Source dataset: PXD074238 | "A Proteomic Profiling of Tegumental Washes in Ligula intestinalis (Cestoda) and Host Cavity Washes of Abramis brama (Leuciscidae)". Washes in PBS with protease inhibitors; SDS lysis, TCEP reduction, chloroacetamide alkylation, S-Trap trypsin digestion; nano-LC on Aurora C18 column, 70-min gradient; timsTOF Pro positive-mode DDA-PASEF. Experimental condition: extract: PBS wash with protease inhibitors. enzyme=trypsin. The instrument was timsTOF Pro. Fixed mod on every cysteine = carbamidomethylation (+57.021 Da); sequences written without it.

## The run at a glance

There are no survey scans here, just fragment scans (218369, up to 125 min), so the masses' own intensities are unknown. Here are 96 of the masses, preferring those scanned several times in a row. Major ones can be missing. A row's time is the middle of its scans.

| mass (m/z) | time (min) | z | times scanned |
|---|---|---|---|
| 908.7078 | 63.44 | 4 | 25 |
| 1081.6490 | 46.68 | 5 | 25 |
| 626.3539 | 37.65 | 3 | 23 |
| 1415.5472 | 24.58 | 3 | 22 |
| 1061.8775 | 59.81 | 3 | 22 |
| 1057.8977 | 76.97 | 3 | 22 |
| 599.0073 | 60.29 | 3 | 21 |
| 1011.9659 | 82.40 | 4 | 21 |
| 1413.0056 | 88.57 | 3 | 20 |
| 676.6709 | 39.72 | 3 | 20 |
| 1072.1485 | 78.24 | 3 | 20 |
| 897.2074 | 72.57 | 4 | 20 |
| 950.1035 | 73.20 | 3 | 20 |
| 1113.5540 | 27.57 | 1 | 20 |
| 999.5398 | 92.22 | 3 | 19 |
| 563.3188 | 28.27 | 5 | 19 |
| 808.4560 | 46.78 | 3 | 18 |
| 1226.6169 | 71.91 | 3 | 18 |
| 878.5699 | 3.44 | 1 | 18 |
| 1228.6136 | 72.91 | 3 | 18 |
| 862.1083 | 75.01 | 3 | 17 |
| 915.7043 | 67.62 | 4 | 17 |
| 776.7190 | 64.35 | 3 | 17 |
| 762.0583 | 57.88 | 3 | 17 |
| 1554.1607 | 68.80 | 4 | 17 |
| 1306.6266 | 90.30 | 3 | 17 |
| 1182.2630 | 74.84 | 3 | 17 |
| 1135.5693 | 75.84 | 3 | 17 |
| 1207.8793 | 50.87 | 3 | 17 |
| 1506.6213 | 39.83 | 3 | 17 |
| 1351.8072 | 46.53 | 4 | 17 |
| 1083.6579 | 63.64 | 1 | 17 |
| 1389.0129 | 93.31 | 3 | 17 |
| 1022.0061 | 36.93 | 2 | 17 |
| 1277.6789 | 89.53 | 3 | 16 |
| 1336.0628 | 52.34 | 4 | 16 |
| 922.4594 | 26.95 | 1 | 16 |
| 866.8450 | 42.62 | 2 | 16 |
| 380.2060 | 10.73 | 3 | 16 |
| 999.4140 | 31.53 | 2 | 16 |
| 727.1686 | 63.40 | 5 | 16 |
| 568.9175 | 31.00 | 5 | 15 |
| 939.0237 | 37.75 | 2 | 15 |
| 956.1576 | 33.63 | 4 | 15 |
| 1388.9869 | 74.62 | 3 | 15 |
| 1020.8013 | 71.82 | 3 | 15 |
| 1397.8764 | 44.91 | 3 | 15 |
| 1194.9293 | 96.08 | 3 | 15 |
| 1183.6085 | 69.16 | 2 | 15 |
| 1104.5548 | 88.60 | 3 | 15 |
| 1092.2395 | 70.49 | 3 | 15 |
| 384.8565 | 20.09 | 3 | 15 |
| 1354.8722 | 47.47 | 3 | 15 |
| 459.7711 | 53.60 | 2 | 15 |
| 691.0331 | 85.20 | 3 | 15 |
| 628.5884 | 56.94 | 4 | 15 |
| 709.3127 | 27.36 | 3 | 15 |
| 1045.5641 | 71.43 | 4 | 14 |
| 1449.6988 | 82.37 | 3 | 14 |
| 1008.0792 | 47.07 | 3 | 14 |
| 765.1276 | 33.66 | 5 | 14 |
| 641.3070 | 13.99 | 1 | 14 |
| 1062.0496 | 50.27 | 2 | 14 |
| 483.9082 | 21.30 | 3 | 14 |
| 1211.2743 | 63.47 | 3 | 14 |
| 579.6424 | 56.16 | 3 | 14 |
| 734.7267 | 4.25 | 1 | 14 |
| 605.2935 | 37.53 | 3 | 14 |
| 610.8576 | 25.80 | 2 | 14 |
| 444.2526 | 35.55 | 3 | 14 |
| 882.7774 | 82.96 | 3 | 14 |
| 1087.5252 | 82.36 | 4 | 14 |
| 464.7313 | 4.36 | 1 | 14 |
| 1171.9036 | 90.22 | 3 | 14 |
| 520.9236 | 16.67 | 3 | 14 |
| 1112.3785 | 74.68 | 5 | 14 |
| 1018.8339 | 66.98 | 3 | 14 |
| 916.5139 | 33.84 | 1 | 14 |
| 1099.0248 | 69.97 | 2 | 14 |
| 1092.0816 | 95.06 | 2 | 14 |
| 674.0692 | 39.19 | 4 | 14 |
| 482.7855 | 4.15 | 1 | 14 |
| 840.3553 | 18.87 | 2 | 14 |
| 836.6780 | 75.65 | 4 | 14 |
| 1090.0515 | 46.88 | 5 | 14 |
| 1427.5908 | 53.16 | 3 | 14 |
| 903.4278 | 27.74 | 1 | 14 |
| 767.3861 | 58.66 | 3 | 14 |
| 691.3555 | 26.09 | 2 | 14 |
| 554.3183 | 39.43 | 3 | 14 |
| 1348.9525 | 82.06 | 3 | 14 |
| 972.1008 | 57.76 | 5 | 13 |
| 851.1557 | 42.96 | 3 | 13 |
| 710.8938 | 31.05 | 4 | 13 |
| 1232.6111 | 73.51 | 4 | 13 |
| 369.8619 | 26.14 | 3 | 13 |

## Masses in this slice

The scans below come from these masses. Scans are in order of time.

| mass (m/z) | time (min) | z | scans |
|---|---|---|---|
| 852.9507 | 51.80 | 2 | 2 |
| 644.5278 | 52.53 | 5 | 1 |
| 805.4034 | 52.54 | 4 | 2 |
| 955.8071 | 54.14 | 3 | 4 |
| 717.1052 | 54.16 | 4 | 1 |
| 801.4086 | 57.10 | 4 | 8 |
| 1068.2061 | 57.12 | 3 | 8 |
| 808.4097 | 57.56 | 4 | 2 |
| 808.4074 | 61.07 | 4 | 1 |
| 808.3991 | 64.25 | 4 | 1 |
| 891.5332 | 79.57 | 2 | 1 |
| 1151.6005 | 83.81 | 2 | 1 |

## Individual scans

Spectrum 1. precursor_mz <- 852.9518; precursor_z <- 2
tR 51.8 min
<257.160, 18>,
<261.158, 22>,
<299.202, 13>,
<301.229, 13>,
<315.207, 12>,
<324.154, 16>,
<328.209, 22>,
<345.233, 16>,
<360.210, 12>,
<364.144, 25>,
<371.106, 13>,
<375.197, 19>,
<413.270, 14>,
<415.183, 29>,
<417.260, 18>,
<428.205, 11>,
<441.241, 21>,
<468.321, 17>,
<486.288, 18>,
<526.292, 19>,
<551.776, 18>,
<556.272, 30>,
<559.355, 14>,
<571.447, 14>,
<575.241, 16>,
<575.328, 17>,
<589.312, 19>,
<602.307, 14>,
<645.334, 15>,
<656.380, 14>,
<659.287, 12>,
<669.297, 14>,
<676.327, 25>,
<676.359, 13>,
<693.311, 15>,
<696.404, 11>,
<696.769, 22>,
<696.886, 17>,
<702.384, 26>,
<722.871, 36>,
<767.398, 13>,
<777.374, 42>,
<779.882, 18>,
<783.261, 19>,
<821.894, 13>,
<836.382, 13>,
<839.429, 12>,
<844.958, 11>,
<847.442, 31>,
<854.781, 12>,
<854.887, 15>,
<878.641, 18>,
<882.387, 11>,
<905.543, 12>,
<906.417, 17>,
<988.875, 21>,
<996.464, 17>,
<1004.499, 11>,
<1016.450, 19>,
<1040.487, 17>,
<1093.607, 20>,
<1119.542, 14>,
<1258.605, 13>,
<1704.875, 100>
Explained peaks:
y6 676.33
y7 777.37
y9 1004.50
y14++ 722.87
b2 261.16
Candidate: LFVGGLNVQTTN[Deamidated]DGLR
ID confidence: 0.45
Lower-ranked matches: LFVGGLNVQTTDDGLR - 0.10
The fragments do not clearly separate these candidates.

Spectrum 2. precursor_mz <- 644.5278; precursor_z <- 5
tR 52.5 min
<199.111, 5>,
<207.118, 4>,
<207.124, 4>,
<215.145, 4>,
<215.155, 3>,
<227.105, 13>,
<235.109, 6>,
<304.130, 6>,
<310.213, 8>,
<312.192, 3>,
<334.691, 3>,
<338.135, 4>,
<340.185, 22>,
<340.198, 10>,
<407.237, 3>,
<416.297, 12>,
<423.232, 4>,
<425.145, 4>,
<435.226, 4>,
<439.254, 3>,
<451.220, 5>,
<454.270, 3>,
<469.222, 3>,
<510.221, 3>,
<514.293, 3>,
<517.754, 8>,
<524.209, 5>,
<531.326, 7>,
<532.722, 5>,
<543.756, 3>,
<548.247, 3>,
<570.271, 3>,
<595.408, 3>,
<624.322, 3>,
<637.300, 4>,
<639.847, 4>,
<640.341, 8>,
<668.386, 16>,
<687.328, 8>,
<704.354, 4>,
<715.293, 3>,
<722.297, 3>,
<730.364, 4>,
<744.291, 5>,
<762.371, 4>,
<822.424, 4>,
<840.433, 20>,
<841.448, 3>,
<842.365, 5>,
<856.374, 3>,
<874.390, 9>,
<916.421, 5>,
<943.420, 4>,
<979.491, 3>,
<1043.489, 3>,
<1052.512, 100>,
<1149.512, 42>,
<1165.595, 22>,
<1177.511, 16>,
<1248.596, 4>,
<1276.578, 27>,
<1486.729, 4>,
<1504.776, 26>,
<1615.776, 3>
Explained peaks:
y3 416.30
y4 531.33
y5 668.39
y5++ 334.69
y7 840.43
y9 1052.51
y10 1165.60
y11++ 639.85
y12++ 704.35
y13 1504.78
b2 235.11
b4 435.23
b9++ 532.72
b10 1177.51
b11 1276.58
b12++ 687.33
b13 1486.73
y4-NH3 514.29
y7-H2O 822.42
y8-H2O++ 469.22
y9-H2O++ 517.75
y14-H2O 1615.78
b3-H2O 304.13
b9-NH3++ 524.21
a10 1149.51
internal-IVP 310.21
internal-PEI 340.19
internal-DGDH 425.15
internal-PIVE 439.25
Candidate: YASICQM[Oxidation]HGIVPIVEPEILPDGDHDLKR
ID confidence: 0.98
Lower-ranked matches: none in contention

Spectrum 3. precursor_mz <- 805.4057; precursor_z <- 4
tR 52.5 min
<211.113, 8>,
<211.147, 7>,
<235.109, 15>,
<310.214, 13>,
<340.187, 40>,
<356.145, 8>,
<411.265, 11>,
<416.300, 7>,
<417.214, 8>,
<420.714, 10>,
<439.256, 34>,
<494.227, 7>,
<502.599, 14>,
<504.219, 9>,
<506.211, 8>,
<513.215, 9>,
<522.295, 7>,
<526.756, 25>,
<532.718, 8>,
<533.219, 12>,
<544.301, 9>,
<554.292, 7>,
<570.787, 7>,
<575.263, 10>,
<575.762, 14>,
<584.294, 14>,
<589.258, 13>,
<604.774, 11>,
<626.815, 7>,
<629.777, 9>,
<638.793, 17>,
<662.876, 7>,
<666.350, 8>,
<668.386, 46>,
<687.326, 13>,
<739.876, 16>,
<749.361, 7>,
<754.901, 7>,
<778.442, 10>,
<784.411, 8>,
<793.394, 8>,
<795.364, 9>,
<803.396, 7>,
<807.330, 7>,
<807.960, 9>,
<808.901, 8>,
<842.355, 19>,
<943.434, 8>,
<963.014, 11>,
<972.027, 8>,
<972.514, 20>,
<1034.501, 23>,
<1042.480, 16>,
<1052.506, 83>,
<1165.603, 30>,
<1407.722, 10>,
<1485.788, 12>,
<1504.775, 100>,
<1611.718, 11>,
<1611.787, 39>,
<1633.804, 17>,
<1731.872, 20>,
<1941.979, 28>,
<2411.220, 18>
The same neutral mass as scan 2, in a different charge state and at about the same time. Shared peaks include that scan's b2, b9++, b12++, y3, y5, y9, y10 and y13.
Explained peaks:
y3 416.30
y5 668.39
y7++ 420.71
y9 1052.51
y9++ 526.76
y10 1165.60
y12 1407.72
y13 1504.78
y14 1633.80
y17++ 972.03
b2 235.11
b9++ 532.72
b10++ 589.26
b11++ 638.79
b12++ 687.33
b14++ 793.39
y9-H2O 1034.50
y14-NH3++ 808.90
y17-H2O++ 963.01
b4-H2O 417.21
b11-H2O++ 629.78
internal-IVP 310.21
internal-PEI 340.19
internal-EPE 356.15
internal-PIVE 439.26
Candidate: YASICQM[Oxidation]HGIVPIVEPEILPDGDHDLKR
ID confidence: 0.90
Lower-ranked matches: none in contention

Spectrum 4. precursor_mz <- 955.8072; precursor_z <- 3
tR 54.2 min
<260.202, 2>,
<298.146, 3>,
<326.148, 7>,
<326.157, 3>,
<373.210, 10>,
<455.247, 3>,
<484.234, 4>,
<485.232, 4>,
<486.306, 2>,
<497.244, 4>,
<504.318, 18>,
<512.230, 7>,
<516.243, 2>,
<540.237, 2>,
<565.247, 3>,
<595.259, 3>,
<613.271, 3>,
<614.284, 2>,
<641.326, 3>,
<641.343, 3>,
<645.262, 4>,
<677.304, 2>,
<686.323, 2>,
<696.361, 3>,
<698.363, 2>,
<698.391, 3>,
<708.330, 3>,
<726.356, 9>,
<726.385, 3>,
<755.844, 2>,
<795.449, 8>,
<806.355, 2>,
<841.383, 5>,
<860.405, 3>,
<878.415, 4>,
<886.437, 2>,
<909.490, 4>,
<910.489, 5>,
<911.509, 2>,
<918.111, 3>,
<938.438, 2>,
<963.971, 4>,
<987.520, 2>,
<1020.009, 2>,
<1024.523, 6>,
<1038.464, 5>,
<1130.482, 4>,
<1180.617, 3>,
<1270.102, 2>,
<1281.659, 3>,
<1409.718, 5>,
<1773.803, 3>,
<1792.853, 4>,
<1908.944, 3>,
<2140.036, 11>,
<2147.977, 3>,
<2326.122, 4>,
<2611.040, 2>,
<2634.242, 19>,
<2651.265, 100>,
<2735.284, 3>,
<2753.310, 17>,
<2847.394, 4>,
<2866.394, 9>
Explained peaks:
y2 260.20
y4 504.32
y6 698.39
y7 795.45
y8 909.49
y8++ 455.25
y9 1024.52
y11 1180.62
y12 1281.66
y12++ 641.33
y13 1409.72
y18++ 1020.01
y19 2140.04
y20 2326.12
y23 2651.27
y24+++ 918.11
b6 726.36
y4-H2O 486.31
y13-H2O++ 696.36
y16-H2O 1792.85
y23-NH3 2634.24
y24-NH3 2735.28
a6 698.36
internal-PNN 326.15
internal-WTLD 516.24
internal-PNNWT 613.27
Candidate: LTPNNWTLDQCIQTGVDNPGHPFIK
ID confidence: 0.99
Lower-ranked matches: none in contention

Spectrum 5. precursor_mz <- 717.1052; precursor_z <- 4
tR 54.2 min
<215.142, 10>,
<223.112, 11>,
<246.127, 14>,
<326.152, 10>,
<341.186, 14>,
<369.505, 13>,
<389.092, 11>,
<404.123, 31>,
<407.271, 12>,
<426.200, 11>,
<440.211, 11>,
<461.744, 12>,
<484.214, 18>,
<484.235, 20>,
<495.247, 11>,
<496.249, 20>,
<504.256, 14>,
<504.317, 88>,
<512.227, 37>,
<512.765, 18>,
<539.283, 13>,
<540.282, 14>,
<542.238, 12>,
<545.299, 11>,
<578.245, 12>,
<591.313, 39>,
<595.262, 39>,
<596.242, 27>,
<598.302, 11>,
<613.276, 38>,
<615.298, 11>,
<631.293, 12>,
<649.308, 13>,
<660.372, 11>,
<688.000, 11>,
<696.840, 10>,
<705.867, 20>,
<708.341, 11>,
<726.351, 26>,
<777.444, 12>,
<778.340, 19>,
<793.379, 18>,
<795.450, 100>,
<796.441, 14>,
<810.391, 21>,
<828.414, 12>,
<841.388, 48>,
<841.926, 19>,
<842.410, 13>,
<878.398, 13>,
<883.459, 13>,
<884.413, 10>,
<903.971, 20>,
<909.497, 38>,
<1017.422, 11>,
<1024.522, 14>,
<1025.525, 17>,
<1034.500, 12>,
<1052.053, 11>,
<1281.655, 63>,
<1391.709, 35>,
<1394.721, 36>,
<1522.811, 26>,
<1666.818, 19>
Same neutral mass as scan 4, in a different charge state and at about the same time. Shared peaks include that scan's b6, y4, y7, y8, y9 and y12.
Explained peaks:
y3 407.27
y4 504.32
y7 795.45
y8 909.50
y9 1024.52
y9++ 512.77
y12 1281.66
y14 1522.81
y15++ 841.93
y23+++ 884.41
b2 215.14
b5 540.28
b6 726.35
y6-NH3++ 341.19
y9-NH3++ 504.26
y13-H2O 1391.71
y13-NH3++ 696.84
b6-H2O 708.34
b7-NH3 810.39
internal-DQC 404.12
internal-VDNP 426.20
internal-PNNW 512.23
internal-PNNWT 613.28
y9 M+1 1025.53
Candidate: LTPNNWTLDQCIQTGVDNPGHPFIK
ID confidence: 0.90
Lower-ranked matches: none in contention

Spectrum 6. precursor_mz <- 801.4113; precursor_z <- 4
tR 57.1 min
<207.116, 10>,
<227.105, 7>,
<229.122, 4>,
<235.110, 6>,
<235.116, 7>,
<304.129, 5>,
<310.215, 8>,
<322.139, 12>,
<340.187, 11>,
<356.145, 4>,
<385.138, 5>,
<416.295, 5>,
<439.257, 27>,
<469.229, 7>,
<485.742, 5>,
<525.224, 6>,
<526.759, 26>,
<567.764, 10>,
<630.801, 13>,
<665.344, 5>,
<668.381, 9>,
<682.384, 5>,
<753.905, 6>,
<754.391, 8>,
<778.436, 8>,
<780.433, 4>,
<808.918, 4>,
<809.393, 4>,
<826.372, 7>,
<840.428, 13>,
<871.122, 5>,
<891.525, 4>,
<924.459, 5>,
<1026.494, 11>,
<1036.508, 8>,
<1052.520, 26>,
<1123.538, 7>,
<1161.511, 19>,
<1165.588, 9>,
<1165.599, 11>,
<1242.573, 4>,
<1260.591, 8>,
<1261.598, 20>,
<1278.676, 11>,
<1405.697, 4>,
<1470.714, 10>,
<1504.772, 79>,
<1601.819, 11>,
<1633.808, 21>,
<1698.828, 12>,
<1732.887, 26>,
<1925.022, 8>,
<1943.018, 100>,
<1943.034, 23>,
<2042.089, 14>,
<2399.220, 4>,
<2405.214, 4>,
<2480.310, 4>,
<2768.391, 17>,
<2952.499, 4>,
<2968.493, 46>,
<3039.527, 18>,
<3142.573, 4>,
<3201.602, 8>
Compared with scan 3, this peptide measures about 15.98 Da lighter. Recurring here: scan 3's b2, y3, y5, y9, y9++, y10, y13 and y14. Moved by the same mass, divided by the ion's charge: that scan's b11++ to 630.80.
Explained peaks:
y3 416.30
y5 668.38
y7 840.43
y9 1052.52
y9++ 526.76
y10 1165.60
y11 1278.68
y13 1504.77
y14 1633.81
y15 1732.89
y17 1943.02
y18 2042.09
y22 2480.31
y24 2768.39
y26 2968.49
y27 3039.53
b2 235.11
b3 322.14
b10 1161.51
b11 1260.59
b11++ 630.80
b13 1470.71
b15 1698.83
y8-H2O++ 469.23
y17-H2O 1925.02
b3-H2O 304.13
b11-H2O 1242.57
a2 207.12
internal-PEI 340.19
internal-EPE 356.15
internal-PDGD 385.14
internal-PIVE 439.26
Candidate: YASICQMHGIVPIVEPEILPDGDHDLKR
ID confidence: 0.99
Lower-ranked matches: none in contention

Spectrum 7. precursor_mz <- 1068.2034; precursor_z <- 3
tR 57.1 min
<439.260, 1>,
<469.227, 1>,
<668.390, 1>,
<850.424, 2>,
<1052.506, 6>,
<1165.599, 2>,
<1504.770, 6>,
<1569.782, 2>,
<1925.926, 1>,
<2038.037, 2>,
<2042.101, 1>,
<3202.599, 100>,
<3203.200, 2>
Same neutral mass as scan 6, in a different charge state and at about the same time. Recurring here: scan 6's y5, y9, y10, y13 and y18.
Explained peaks:
y5 668.39
y9 1052.51
y10 1165.60
y13 1504.77
y18 2042.10
b14 1569.78
b18 2038.04
y8-H2O++ 469.23
p 3202.60
Candidate: YASICQMHGIVPIVEPEILPDGDHDLKR
ID confidence: 0.60
Lower-ranked matches: none in contention

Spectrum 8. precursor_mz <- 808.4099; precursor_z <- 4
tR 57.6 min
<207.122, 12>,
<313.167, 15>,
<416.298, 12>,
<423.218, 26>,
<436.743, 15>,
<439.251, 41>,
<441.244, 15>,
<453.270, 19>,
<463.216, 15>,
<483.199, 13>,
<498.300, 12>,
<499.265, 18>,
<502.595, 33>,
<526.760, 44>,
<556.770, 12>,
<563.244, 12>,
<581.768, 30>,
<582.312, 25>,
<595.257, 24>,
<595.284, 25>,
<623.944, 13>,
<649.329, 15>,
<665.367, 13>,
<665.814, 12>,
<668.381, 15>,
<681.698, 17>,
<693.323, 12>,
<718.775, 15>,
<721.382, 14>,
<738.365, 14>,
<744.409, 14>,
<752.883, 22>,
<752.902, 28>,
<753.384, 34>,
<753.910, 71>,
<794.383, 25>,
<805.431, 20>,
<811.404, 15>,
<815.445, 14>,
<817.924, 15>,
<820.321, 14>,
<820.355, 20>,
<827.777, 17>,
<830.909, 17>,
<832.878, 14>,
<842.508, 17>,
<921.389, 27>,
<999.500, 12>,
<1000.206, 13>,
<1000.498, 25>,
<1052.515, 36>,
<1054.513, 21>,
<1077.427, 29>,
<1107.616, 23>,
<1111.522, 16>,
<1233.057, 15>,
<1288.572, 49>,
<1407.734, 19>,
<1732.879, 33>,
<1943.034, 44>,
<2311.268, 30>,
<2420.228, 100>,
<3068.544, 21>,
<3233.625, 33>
Explained peaks:
y3 416.30
y5 668.38
y9 1052.52
y9++ 526.76
y12 1407.73
y13++ 752.88
y15 1732.88
y17 1943.03
b4 463.22
b10++ 595.26
b11 1288.57
b12++ 693.32
internal-PIVE 439.25
internal-PEIL 453.27
y13++ M+1 753.38
Candidate: [Formyl]-YASICQMHGIVPIVEPEILPDGDHDLKR
ID confidence: 0.35
Lower-ranked matches: none in contention

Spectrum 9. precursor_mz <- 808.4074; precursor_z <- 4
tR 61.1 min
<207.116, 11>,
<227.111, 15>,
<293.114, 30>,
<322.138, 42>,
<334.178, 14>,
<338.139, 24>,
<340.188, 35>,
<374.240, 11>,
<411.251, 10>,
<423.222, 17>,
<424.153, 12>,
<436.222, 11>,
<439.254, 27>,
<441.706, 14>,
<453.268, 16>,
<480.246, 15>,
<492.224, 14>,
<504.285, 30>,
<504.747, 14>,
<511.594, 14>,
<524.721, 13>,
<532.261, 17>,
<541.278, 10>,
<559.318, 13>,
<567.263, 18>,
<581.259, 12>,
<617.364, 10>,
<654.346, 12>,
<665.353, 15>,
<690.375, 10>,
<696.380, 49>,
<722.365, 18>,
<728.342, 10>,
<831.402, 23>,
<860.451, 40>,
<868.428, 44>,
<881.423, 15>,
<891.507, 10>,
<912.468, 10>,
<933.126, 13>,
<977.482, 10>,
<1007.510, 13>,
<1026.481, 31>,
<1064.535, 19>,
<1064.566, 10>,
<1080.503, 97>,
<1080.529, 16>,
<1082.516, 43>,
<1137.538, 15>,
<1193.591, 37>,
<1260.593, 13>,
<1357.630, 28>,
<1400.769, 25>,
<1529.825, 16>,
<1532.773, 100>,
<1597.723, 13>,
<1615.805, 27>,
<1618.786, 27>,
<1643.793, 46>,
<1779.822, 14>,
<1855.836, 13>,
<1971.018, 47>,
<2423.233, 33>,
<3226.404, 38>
Compared with scan 6, this peptide measures about 27.98 Da heavier. Shared peaks include scan 6's b3 and b11. Moved by the same mass: that scan's y5 to 696.38, y7 to 868.43, y9 to 1080.50, y10 to 1193.59, y13 to 1532.77.
Explained peaks:
y4 559.32
y5 696.38
y7 868.43
y8++ 492.22
y9 1080.50
y10 1193.59
y11+++ 436.22
y13 1532.77
y13+++ 511.59
y14++ 831.40
y17 1971.02
b3 322.14
b9++ 524.72
b10++ 581.26
b11 1260.59
b12 1357.63
y14-H2O 1643.79
y17-NH3++ 977.48
a2 207.12
p++ 1615.81
internal-PEI 340.19
internal-PIVE 439.25
internal-PEIL 453.27
internal-PIVEPE 665.35
Candidate: YASICQMHGIVPIVEPEILPDGDHDLK[Formyl]R
ID confidence: 0.90
Lower-ranked matches: none in contention

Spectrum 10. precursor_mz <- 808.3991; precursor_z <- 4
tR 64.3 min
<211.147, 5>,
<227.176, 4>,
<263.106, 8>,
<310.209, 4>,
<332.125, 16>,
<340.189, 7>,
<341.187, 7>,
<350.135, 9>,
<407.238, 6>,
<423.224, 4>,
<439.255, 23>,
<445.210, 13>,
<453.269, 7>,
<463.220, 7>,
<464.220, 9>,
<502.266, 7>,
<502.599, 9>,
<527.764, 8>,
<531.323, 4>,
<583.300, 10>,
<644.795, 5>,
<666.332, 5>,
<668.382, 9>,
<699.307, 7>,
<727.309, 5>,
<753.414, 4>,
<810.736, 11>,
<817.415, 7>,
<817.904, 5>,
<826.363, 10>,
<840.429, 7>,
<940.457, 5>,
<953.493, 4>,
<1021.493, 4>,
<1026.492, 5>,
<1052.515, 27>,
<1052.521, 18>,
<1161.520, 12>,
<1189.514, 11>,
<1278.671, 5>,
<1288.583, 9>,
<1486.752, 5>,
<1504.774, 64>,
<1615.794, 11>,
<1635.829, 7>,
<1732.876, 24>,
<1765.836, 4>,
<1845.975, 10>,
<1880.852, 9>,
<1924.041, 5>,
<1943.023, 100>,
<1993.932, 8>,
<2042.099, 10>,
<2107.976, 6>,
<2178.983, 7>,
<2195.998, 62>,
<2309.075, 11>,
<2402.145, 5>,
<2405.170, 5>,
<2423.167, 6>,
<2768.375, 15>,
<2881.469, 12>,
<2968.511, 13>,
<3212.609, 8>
Relative to scan 6, this peptide measures about 27.95 Da heavier. The peaks in common include that scan's y9, y11, y13, y15, y17, y18, y24 and y26.
Explained peaks:
y4 531.32
y5 668.38
y7 840.43
y9 1052.52
y10++ 583.30
y11 1278.67
y13 1504.77
y13+++ 502.27
y14++ 817.42
y15 1732.88
y16 1845.98
y17 1943.02
y18 2042.10
y24 2768.38
y25 2881.47
y26 2968.51
b2 263.11
b3 350.14
b4 463.22
b10 1189.51
b11 1288.58
b11++ 644.80
y13-H2O 1486.75
y14-H2O 1615.79
b3-H2O 332.13
b4-H2O 445.21
a10 1161.52
internal-IL 227.18
internal-PEI 340.19
internal-HGIV 407.24
internal-PIVE 439.26
internal-PEIL 453.27
y13+++ M+1 502.60
Candidate: [Formyl]-YASICQMHGIVPIVEPEILPDGDHDLKR
ID confidence: 0.85
Lower-ranked matches: none in contention

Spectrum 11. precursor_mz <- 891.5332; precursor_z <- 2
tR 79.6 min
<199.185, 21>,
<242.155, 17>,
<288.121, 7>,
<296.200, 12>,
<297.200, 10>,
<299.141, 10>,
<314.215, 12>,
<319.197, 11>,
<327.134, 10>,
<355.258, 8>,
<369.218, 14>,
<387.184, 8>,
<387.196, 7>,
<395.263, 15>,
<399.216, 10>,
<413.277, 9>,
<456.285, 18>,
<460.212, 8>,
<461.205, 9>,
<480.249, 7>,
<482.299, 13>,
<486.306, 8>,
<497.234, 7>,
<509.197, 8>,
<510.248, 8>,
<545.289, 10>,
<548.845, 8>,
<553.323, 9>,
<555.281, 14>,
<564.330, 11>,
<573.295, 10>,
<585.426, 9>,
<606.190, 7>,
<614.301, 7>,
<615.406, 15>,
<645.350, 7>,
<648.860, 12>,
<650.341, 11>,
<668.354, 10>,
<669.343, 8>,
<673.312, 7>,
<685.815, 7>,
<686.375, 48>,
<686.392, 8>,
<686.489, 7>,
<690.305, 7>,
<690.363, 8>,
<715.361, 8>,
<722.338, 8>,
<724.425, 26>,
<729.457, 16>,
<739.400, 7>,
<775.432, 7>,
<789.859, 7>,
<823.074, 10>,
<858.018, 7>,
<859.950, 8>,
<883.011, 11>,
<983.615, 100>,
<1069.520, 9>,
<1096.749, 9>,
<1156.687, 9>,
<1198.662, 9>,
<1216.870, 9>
Explained peaks:
y5 615.41
y9 983.62
y10++ 548.85
b4 413.28
b7 686.38
b3-H2O 296.20
b4-H2O 395.26
b5-H2O 482.30
b6-H2O 553.32
b7-H2O 668.35
p-NH3++ 883.01
Candidate: ILSVSADIPTVAEILLK
ID confidence: 0.90
Lower-ranked matches: none in contention

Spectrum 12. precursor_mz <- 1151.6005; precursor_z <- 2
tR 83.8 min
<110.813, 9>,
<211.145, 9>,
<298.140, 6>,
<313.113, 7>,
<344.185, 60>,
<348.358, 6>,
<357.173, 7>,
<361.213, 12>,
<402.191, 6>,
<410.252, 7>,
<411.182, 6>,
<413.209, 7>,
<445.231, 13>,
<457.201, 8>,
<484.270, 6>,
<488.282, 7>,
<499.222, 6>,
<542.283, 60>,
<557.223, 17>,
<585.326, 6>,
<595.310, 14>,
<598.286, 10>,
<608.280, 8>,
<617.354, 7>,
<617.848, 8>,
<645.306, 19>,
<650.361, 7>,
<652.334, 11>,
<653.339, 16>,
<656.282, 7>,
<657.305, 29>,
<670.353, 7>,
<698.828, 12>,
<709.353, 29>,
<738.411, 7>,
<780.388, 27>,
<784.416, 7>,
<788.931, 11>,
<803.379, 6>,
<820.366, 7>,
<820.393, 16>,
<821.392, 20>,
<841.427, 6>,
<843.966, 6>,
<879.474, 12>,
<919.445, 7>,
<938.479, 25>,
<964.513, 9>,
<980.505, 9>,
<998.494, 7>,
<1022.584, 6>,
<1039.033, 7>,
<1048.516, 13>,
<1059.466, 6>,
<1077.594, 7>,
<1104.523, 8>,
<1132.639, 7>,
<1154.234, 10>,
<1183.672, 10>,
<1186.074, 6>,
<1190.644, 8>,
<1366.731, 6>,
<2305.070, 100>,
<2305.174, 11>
Explained peaks:
y3 344.19
y4 445.23
y5 542.28
y6 657.31
y8 841.43
y9 938.48
b10 1132.64
b11++ 617.35
y12-H2O++ 645.31
internal-PIADPT 595.31
Candidate: ALQLLDEVLHTMPIADPTPLD
ID confidence: 0.90
Lower-ranked matches: none in contention

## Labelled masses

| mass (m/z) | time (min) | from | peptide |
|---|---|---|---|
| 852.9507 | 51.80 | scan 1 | LFVGGLNVQTTN[Deamidated]DGLR (only a guess) |
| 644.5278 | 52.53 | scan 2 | YASICQM[Oxidation]HGIVPIVEPEILPDGDHDLKR |
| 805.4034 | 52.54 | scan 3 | YASICQM[Oxidation]HGIVPIVEPEILPDGDHDLKR |
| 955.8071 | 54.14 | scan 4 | LTPNNWTLDQCIQTGVDNPGHPFIK |
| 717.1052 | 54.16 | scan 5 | LTPNNWTLDQCIQTGVDNPGHPFIK |
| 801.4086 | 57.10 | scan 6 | YASICQMHGIVPIVEPEILPDGDHDLKR |
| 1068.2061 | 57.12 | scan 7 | YASICQMHGIVPIVEPEILPDGDHDLKR (uncertain) |
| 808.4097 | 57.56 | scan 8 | [Formyl]-YASICQMHGIVPIVEPEILPDGDHDLKR (only a guess) |
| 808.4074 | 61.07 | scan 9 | YASICQMHGIVPIVEPEILPDGDHDLK[Formyl]R |
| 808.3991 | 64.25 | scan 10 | [Formyl]-YASICQMHGIVPIVEPEILPDGDHDLKR |
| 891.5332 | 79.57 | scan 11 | ILSVSADIPTVAEILLK |
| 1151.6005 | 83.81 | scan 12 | ALQLLDEVLHTMPIADPTPLD |